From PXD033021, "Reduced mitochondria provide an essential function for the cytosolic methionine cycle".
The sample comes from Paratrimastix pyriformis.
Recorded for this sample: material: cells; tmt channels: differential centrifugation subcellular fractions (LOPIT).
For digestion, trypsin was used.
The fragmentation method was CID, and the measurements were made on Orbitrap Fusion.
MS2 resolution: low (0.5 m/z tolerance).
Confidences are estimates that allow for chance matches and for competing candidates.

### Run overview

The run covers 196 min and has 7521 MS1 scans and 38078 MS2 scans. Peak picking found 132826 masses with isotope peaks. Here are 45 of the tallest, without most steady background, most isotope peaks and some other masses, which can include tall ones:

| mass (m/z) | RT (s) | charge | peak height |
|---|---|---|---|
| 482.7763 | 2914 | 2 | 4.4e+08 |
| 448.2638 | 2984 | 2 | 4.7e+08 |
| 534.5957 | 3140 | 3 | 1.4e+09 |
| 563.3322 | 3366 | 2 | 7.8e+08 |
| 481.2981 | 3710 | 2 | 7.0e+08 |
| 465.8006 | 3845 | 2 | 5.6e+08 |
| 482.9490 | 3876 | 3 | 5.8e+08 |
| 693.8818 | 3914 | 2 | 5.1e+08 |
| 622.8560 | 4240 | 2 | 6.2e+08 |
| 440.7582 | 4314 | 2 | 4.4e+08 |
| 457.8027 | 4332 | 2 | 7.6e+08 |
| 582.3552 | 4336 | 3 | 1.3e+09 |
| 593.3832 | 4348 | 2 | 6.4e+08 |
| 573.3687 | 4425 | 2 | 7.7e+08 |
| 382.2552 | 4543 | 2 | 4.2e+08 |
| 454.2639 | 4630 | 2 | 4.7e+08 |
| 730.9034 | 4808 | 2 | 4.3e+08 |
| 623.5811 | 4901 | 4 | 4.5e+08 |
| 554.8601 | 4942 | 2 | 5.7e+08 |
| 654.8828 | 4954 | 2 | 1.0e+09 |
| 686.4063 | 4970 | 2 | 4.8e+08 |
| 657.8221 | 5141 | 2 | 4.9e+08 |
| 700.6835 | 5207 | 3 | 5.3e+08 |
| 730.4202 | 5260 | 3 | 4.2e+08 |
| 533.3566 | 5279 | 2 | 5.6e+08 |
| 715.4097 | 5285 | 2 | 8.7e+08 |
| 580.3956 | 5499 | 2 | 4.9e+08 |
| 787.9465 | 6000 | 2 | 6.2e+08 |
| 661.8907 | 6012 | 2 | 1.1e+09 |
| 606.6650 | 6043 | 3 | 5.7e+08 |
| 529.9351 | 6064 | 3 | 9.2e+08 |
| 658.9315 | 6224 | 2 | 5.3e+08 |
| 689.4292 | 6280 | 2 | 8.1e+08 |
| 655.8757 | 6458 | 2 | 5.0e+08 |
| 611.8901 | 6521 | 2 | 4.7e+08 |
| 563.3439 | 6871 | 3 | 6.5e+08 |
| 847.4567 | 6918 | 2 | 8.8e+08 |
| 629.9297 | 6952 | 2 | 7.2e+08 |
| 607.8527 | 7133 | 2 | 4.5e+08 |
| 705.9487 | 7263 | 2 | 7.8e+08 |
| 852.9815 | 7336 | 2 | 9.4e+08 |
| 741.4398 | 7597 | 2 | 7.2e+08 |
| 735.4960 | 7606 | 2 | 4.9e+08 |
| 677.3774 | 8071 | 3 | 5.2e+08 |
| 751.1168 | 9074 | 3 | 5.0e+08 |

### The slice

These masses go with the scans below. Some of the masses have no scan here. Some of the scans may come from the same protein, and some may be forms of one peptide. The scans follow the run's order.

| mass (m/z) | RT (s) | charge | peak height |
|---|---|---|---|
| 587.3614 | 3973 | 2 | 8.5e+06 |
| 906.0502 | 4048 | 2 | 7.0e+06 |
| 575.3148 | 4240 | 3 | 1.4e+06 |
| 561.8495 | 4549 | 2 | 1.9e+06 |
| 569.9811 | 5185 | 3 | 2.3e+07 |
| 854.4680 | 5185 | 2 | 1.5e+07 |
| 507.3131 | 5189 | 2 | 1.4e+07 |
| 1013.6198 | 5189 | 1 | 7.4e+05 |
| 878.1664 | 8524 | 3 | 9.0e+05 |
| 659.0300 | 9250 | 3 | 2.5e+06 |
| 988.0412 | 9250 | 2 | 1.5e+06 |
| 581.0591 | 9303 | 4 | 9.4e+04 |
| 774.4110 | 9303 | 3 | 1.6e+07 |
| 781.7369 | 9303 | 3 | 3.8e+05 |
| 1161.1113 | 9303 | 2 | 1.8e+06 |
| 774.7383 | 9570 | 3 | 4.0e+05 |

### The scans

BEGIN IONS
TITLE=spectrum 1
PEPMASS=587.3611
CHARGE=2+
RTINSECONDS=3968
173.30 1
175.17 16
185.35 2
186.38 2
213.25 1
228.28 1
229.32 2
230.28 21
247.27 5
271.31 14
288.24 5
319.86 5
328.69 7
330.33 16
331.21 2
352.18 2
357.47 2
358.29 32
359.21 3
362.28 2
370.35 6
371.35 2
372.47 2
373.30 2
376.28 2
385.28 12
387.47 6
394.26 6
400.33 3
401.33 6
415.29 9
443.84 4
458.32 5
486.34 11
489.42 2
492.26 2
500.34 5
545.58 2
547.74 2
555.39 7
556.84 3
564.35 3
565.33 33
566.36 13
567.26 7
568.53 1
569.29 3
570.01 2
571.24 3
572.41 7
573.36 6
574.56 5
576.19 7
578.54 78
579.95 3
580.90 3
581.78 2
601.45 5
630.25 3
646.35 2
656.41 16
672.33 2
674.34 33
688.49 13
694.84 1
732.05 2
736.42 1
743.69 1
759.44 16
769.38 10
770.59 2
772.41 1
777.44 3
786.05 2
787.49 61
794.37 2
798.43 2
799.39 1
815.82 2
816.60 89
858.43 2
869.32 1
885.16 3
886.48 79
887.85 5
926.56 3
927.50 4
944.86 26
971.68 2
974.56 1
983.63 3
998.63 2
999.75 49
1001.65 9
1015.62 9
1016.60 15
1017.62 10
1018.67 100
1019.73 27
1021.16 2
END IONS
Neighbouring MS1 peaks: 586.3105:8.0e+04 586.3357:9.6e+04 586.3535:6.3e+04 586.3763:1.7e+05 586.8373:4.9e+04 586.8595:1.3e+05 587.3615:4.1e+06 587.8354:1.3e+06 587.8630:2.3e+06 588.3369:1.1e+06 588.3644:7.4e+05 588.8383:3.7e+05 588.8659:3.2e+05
Assignments: {"y_1 +R": 175.17, "y_2 +L": 288.24, "y_4 +IV": 500.34, "y_5 +T": 601.45, "y_6 +S": 688.49, "y_7 +A": 759.44, "y_8 +G": 816.60, "b_1 +(tmt)-Q": 358.29, "b_2 +G": 415.29, "b_3 +A": 486.34, "b_4 +S": 573.36, "b_5 +T": 674.34, "b_6 +I": 787.49, "b_7 +V": 886.48, "b_8 +L": 999.75, "y_2-17": 271.31, "y_3-17": 370.35, "b_4-18": 555.39, "b_5-18": 656.41, "a_1": 330.33, "a_3": 458.32, "a_8": 971.68, "parent-18^2": 578.54, "b_1 M+1": 359.21, "y_3-17 M+1": 371.35}
Call: (tmt)-QGASTIVLR (prob. 0.99)
Protein: CCT-beta (PAPYR_4665, A0ABQ8UPV6)

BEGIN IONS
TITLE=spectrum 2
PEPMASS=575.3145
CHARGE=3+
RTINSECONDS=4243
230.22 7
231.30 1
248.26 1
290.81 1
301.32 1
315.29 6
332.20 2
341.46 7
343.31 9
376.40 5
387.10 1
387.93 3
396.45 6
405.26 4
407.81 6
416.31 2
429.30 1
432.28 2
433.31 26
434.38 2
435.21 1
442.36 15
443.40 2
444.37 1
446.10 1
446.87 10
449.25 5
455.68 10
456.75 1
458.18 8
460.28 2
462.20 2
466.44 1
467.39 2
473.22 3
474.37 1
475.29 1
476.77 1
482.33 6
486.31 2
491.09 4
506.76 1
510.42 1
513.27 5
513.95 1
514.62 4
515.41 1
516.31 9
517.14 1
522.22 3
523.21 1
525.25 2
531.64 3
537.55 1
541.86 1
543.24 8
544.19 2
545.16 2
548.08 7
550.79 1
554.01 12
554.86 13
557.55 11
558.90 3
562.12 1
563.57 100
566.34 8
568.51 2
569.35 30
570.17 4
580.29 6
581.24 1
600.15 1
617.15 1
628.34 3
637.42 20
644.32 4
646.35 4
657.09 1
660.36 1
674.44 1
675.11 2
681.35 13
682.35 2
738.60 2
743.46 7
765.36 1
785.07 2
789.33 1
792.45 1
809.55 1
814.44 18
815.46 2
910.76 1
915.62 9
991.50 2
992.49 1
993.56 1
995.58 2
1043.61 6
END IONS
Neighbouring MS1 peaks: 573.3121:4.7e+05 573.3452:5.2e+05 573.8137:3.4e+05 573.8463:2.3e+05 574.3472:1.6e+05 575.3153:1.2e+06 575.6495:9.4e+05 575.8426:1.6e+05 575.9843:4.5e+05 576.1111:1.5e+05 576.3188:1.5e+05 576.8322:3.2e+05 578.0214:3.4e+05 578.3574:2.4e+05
Assignments: {"y_1 +K(tmt)": 376.40, "y_2 +G": 433.31, "y_3 +M(ox)": 580.29, "y_4 +T": 681.35, "y_5^2 +Q": 405.26, "y_6^2 +T": 455.68, "b_4": 644.32, "b_5 +V": 743.46, "b_6 +A": 814.44, "b_6^2": 407.81, "b_7 +T": 915.62, "b_8 +Q": 1043.61, "b_10^2 +TM(ox)": 646.35, "y_2-17": 416.31, "y_6-18^2": 446.87, "b_7-18^2": 449.25, "b_8-18^2": 513.27, "b_9-18^2": 563.57, "b_10-18^2": 637.42, "parent-18^3": 569.35, "y_2 M+1": 434.38, "y_3 M+1": 581.24, "y_4 M+1": 682.35, "b_6 M+1": 815.46}
Call: (tmt)-AVDEVATQTM(ox)GK(tmt) (prob. 0.99)
Protein: CCT-beta (PAPYR_4665, A0ABQ8UPV6)

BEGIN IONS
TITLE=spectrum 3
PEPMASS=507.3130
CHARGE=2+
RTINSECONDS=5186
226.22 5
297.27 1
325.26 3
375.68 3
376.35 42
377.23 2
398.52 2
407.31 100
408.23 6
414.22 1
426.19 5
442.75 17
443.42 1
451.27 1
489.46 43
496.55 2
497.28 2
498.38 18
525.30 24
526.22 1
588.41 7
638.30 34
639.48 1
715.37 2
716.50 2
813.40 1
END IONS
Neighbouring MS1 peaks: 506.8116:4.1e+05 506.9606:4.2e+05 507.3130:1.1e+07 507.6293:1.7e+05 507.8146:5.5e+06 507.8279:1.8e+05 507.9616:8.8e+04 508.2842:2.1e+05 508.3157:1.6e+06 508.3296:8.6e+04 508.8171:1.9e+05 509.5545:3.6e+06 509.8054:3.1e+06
Assignments: {"y_1 +K(tmt)": 376.35, "y_2 +L": 489.46, "y_3 +V": 588.41, "y_4 +Q": 716.50, "y_5^2 +P": 407.31, "y_6^2 +A": 442.75, "b_4": 426.19, "b_5 +V": 525.30, "b_6 +L": 638.30, "a_5": 497.28, "parent-18^2": 498.38, "y_1 M+1": 377.23, "b_5 M+1": 526.22, "b_6 M+1": 639.48}
Call: (ac)-SAPQVLK(tmt) (prob. 0.99)
Protein: CCT-beta (PAPYR_4665, A0ABQ8UPV6)

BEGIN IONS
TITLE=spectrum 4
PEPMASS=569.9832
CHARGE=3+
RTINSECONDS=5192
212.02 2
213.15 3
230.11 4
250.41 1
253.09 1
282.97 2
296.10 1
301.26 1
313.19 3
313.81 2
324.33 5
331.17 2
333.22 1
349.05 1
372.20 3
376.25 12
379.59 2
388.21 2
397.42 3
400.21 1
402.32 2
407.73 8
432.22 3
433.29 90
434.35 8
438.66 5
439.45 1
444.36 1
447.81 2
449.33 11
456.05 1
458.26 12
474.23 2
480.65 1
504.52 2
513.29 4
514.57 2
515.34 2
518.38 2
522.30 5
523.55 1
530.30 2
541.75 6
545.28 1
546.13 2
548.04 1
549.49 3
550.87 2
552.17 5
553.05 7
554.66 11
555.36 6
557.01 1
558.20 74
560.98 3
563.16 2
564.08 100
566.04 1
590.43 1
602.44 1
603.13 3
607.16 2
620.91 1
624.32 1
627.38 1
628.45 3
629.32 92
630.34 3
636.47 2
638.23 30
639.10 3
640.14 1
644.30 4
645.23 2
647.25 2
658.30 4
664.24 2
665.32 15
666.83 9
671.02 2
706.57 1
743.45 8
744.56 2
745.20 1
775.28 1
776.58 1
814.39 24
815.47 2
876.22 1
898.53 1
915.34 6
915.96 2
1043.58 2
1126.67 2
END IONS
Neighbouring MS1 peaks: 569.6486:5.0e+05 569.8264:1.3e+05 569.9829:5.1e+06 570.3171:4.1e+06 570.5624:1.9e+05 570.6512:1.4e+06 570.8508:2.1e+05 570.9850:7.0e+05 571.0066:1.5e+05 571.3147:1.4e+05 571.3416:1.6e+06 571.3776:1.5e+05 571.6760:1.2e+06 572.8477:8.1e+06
Relative to scan 2, the neutral mass is about 15.99 Da lighter. Recurring here: scan 2's b_4, b_5, b_6, b_6^2, b_7, y_1 and y_2. Moved by the same mass, divided by the ion's charge: scan 2's b_10^2 to 638.23, y_4 to 665.32, y_6^2 to 447.81.
Assignments: {"y_1 +K(tmt)": 376.25, "y_2 +G": 433.29, "y_4 +TM": 665.32, "y_6^2 +TQ": 447.81, "b_3 +(tmt)-AVD": 515.34, "b_4 +E": 644.30, "b_5 +V": 743.45, "b_6 +A": 814.39, "b_6^2": 407.73, "b_7 +T": 915.34, "b_7^2": 458.26, "b_8^2 +Q": 522.30, "b_10^2 +TM": 638.23, "b_11^2 +G": 666.83, "b_7-18^2": 449.33, "b_8-18^2": 513.29, "b_10-18^2": 629.32, "parent-18^3": 564.08, "y_2 M+1": 434.35, "b_5 M+1": 744.56, "b_6 M+1": 815.47}
Call: (tmt)-AVDEVATQTMGK(tmt) (prob. 0.99)
Protein: CCT-beta (PAPYR_4665, A0ABQ8UPV6)

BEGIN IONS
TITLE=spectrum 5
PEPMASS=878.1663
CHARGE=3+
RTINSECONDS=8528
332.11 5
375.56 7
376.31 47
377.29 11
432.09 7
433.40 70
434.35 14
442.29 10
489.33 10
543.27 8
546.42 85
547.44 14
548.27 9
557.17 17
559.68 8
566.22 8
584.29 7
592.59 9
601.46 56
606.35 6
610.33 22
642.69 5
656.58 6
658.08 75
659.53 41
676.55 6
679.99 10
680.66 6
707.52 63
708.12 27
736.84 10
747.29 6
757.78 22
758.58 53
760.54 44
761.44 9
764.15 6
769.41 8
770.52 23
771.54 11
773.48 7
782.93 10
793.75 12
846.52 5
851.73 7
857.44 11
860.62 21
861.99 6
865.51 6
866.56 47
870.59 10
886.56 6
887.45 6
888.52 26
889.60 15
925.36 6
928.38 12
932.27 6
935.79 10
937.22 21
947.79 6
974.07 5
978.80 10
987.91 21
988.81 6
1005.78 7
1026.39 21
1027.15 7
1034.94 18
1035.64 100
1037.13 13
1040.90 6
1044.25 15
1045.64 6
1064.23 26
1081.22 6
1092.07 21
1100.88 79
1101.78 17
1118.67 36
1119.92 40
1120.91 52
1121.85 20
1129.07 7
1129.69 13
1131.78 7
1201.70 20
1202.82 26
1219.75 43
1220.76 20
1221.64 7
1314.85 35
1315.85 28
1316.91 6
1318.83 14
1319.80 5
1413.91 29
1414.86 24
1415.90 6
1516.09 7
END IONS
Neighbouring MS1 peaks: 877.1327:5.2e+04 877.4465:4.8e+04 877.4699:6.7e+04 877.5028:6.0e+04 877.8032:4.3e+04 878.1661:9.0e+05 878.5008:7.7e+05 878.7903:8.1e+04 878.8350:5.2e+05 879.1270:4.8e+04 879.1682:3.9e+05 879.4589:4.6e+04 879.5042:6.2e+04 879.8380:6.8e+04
Assignments: {"y_1 +K(tmt)": 376.31, "y_2 +G": 433.40, "y_3 +L": 546.42, "y_4 +I": 659.53, "y_5 +T": 760.54, "y_9": 1118.67, "y_10 +T": 1219.75, "y_11 +V": 1318.83, "y_17^2": 932.27, "b_5": 770.52, "b_6 +S": 857.44, "b_10": 1201.70, "b_11 +I": 1314.85, "b_11^2": 658.08, "b_12 +V": 1413.91, "b_12^2": 707.52, "b_17^2": 937.22, "b_19^2 +TI": 1044.25, "b_20^2 +L": 1100.88, "b_21^2 +G": 1129.07, "y_7-18": 870.59, "b_18-18^2": 978.80, "a_7": 886.56, "y_7 or y_16^2": 888.52, "y_1 M+1": 377.29, "y_2 M+1": 434.35, "y_3 M+1": 547.44, "y_5 M+1": 761.44, "b_5 M+1": 771.54, "y_10 M+1": 1220.76, "b_11 M+1": 1315.85, "y_11 M+1": 1319.80, "b_12 M+1": 1414.86}
Call: (tmt)-ILQSVSGSEAIVTN(deam)DGATILGK(tmt) (prob. 0.90)
Protein: CCT-beta (PAPYR_4665, A0ABQ8UPV6)

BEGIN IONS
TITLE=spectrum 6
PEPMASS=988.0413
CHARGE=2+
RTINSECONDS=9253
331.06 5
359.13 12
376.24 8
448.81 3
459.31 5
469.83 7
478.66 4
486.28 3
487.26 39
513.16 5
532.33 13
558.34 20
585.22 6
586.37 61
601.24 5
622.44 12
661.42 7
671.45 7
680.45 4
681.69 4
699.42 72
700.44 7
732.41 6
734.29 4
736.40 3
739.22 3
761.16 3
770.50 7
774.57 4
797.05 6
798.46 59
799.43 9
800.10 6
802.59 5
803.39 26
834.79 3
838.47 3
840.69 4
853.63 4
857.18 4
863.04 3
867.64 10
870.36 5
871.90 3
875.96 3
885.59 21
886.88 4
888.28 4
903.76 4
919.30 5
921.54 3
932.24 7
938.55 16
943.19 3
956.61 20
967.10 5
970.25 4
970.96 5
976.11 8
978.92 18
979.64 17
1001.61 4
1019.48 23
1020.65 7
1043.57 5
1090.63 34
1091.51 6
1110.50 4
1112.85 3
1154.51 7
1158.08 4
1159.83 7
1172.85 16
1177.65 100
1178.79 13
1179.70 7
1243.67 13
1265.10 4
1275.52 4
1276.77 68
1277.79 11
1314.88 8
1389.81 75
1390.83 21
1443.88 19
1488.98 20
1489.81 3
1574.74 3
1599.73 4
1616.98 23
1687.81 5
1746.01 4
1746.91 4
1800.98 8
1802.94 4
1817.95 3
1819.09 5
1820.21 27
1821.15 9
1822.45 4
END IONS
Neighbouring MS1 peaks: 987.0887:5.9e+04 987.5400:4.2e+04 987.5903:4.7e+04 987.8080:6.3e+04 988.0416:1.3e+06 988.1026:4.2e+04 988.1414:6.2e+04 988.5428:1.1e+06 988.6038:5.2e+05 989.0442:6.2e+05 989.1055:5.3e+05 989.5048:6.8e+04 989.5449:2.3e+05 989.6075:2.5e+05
Assignments: {"y_4": 532.33, "y_5 +E": 661.42, "y_6 +A": 732.41, "y_7 +A": 803.39, "y_9 +SE": 1019.48, "y_10 +A": 1090.63, "y_11 +S": 1177.65, "y_12 +V": 1276.77, "y_13 +L": 1389.81, "y_14 +V": 1488.98, "y_15 +Q": 1616.98, "b_1 +(tmt)-E": 359.13, "b_2 +Q": 487.26, "b_3 +V": 586.37, "b_4 +L": 699.42, "b_5 +V": 798.46, "b_6 +S": 885.59, "b_7 +A": 956.61, "b_8 +S": 1043.57, "b_9 +E": 1172.85, "b_10 +A": 1243.67, "b_11 +A": 1314.88, "b_12 +E": 1443.88, "b_13 +M": 1574.74, "b_14 +I": 1687.81, "b_15 +L": 1800.98, "y_9-18": 1001.61, "b_6-18": 867.64, "b_7-18": 938.55, "a_2": 459.31, "a_3": 558.34, "a_4": 671.45, "a_5": 770.50, "parent-18^2": 978.92, "b_4 M+1": 700.44, "b_5 M+1": 799.43, "y_9 M+1": 1020.65, "y_10 M+1": 1091.51, "y_11 M+1": 1178.79, "y_12 M+1": 1277.79, "y_13 M+1": 1390.83, "y_14 M+1": 1489.81}
Call: (tmt)-EQVLVSASEAAEMILR (prob. 0.99)
Protein: CCT-beta (PAPYR_4665, A0ABQ8UPV6)

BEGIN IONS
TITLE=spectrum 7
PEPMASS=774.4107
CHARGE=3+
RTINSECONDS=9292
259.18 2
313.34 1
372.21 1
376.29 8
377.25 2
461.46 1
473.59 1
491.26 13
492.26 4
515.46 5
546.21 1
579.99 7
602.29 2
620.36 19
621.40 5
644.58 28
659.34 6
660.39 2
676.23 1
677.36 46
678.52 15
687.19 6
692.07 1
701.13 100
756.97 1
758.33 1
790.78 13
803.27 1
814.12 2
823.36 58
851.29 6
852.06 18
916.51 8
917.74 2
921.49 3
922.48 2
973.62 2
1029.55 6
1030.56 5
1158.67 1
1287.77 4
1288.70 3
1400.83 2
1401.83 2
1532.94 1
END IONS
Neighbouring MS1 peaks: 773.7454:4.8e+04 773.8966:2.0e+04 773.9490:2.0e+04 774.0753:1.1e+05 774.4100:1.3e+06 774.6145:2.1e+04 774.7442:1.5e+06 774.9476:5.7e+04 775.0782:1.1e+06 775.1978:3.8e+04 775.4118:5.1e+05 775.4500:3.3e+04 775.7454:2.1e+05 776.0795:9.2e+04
Assignments: {"y_1 +K(tmt)": 376.29, "y_2 +D": 491.26, "y_3 +E": 620.36, "y_4 +G": 677.36, "y_6 +MI": 921.49, "b_6": 916.51, "b_7 +I": 1029.55, "b_7^2": 515.46, "b_8 +E": 1158.67, "b_8^2": 579.99, "b_9 +E": 1287.77, "b_9^2": 644.58, "b_10 +I": 1400.83, "b_10^2": 701.13, "b_12^2 +MI": 823.36, "y_4-18": 659.34, "y_1 M+1": 377.25, "y_2 M+1": 492.26, "y_3 M+1": 621.40, "y_4 M+1": 678.52, "y_6 M+1": 922.48, "b_9 M+1": 1288.70}
Call: (tmt)-LGQC(cam)DLIEEIMIGEDK(tmt) (prob. 0.99)
Protein: CCT-beta (PAPYR_4665, A0ABQ8UPV6)

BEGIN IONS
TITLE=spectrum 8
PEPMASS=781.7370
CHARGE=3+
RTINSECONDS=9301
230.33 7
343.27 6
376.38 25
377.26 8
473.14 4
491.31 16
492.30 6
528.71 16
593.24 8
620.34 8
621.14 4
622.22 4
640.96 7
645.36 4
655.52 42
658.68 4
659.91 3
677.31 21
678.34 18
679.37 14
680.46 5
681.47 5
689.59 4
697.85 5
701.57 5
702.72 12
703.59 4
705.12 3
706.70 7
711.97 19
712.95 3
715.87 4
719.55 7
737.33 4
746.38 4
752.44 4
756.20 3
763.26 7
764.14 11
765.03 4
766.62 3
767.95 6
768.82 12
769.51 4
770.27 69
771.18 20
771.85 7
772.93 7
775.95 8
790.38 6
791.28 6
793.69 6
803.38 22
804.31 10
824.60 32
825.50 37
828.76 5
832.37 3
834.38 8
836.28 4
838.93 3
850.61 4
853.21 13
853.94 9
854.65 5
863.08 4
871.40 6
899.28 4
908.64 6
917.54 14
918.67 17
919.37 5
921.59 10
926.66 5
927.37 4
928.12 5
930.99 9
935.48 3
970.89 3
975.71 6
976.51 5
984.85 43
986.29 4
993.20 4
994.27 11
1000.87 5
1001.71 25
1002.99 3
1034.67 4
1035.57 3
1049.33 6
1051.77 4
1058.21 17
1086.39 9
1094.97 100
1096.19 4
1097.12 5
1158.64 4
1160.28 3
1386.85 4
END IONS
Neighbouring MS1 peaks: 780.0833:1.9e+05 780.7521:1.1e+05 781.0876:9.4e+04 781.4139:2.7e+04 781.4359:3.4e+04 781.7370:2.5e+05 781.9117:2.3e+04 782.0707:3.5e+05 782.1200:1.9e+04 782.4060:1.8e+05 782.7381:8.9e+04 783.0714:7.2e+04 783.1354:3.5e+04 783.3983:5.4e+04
Compared with scan 7, the neutral mass is about 21.98 Da heavier. Recurring here: that scan's b_8, y_1, y_2, y_3, y_4 and y_6. Moved by the same mass, divided by the ion's charge: that scan's b_9^2 to 655.52, b_10^2 to 711.97, b_12^2 to 834.38.
Assignments: {"y_1 +K(tmt)": 376.38, "y_2 +D": 491.31, "y_3 +E": 620.34, "y_4 +G": 677.31, "y_5 +I": 790.38, "y_6 +M": 921.59, "y_7 +I": 1034.67, "y_8^2 +E(na)": 593.24, "y_13^2": 908.64, "b_1 +(tmt)-L": 343.27, "b_5": 803.38, "b_8 +LIE": 1158.64, "b_9^2 +E(na)": 655.52, "b_10^2 +I": 711.97, "b_12^2 +MI": 834.38, "b_15^2 +GED": 984.85, "y_1 M+1": 377.26, "y_2 M+1": 492.30, "y_3 M+1": 621.14, "b_5 M+1": 804.31, "y_7 M+1": 1035.57}
Call: (tmt)-LGQC(cam)DLIEEIMIGEDK(tmt) with a sodium ion in place of a proton (+21.982 Da); the site is not settled (prob. 0.90)
Protein: CCT-beta (PAPYR_4665, A0ABQ8UPV6)

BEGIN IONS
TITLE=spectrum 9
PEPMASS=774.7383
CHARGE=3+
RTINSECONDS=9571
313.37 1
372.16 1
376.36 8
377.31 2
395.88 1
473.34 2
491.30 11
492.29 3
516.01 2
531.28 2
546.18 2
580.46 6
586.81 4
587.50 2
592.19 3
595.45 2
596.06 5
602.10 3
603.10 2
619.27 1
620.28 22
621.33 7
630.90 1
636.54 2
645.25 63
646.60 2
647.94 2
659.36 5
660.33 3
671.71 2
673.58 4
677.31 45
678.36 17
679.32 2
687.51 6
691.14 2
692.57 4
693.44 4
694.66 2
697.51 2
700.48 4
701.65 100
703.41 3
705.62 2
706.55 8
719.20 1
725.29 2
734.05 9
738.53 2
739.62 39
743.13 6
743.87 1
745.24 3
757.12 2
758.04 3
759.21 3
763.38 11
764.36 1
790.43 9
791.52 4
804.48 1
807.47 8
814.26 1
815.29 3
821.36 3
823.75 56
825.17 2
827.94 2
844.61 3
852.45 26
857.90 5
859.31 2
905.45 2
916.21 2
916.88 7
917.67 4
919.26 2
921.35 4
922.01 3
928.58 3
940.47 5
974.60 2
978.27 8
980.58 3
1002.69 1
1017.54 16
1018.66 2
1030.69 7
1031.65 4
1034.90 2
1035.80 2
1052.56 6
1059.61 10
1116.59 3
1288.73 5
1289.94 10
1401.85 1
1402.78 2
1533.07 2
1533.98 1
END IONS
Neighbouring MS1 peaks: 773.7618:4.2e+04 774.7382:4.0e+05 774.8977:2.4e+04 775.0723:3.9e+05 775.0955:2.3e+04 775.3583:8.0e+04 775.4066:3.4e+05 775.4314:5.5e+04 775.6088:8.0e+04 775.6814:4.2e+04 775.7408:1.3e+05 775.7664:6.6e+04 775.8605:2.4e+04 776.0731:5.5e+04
Relative to scan 7, this peptide measures about 0.98 Da heavier. Shared peaks include that scan's b_8^2, b_12^2, y_1, y_2, y_3, y_4 and y_6.
Assignments: {"y_1 +K(tmt)": 376.36, "y_2 +D": 491.30, "y_3 +E": 620.28, "y_4 +G": 677.31, "y_5 +I": 790.43, "y_6 +M": 921.35, "y_10^2": 703.41, "b_7": 1030.69, "b_8^2 +E": 580.46, "b_9 +E": 1288.73, "b_9^2": 645.25, "b_10^2 +I": 701.65, "b_12^2 +MI": 823.75, "y_4-18": 659.36, "y_7-17": 1017.54, "y_1 M+1": 377.31, "y_2 M+1": 492.29, "y_3 M+1": 621.33, "y_4 M+1": 678.36, "y_5 M+1": 791.52, "y_7-17 M+1": 1018.66, "b_7 M+1": 1031.65}
Call: (tmt)-LGQ(deam)C(cam)DLIEEIMIGEDK(tmt) (prob. 0.90)
Protein: CCT-beta (PAPYR_4665, A0ABQ8UPV6)

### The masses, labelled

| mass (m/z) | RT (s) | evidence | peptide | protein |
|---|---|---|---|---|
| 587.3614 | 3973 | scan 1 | (tmt)-QGASTIVLR | CCT-beta (A0ABQ8UPV6) |
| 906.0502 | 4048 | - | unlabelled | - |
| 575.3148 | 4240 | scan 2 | (tmt)-AVDEVATQTM(ox)GK(tmt) | CCT-beta (A0ABQ8UPV6) |
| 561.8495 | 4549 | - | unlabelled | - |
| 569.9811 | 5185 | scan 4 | (tmt)-AVDEVATQTMGK(tmt) | CCT-beta (A0ABQ8UPV6) |
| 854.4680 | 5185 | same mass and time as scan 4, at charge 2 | (tmt)-AVDEVATQTMGK(tmt) | CCT-beta (A0ABQ8UPV6) |
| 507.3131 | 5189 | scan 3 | (ac)-SAPQVLK(tmt) | CCT-beta (A0ABQ8UPV6) |
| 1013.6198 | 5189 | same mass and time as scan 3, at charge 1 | (ac)-SAPQVLK(tmt) | CCT-beta (A0ABQ8UPV6) |
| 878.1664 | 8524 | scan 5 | (tmt)-ILQSVSGSEAIVTN(deam)DGATILGK(tmt) | CCT-beta (A0ABQ8UPV6) |
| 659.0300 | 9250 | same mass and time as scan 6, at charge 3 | (tmt)-EQVLVSASEAAEMILR | CCT-beta (A0ABQ8UPV6) |
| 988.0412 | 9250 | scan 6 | (tmt)-EQVLVSASEAAEMILR | CCT-beta (A0ABQ8UPV6) |
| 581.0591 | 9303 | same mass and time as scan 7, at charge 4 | (tmt)-LGQC(cam)DLIEEIMIGEDK(tmt) | CCT-beta (A0ABQ8UPV6) |
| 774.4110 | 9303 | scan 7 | (tmt)-LGQC(cam)DLIEEIMIGEDK(tmt) | CCT-beta (A0ABQ8UPV6) |
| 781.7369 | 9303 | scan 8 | (tmt)-LGQC(cam)DLIEEIMIGEDK(tmt) with a sodium ion in place of a proton (+21.982 Da); the site is not settled | CCT-beta (A0ABQ8UPV6) |
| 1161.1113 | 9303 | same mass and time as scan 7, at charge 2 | (tmt)-LGQC(cam)DLIEEIMIGEDK(tmt) | CCT-beta (A0ABQ8UPV6) |
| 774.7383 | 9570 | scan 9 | (tmt)-LGQ(deam)C(cam)DLIEEIMIGEDK(tmt) | CCT-beta (A0ABQ8UPV6) |

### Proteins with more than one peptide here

- Scans 1, 2, 3, 4, 5, 6, 7, 8 and 9: 6 peptides of CCT-beta (PAPYR_4665, A0ABQ8UPV6). These scans cover residues 2-8, 46-67, 337-352, 362-370, 414-425 and 495-510 of its 529 residues.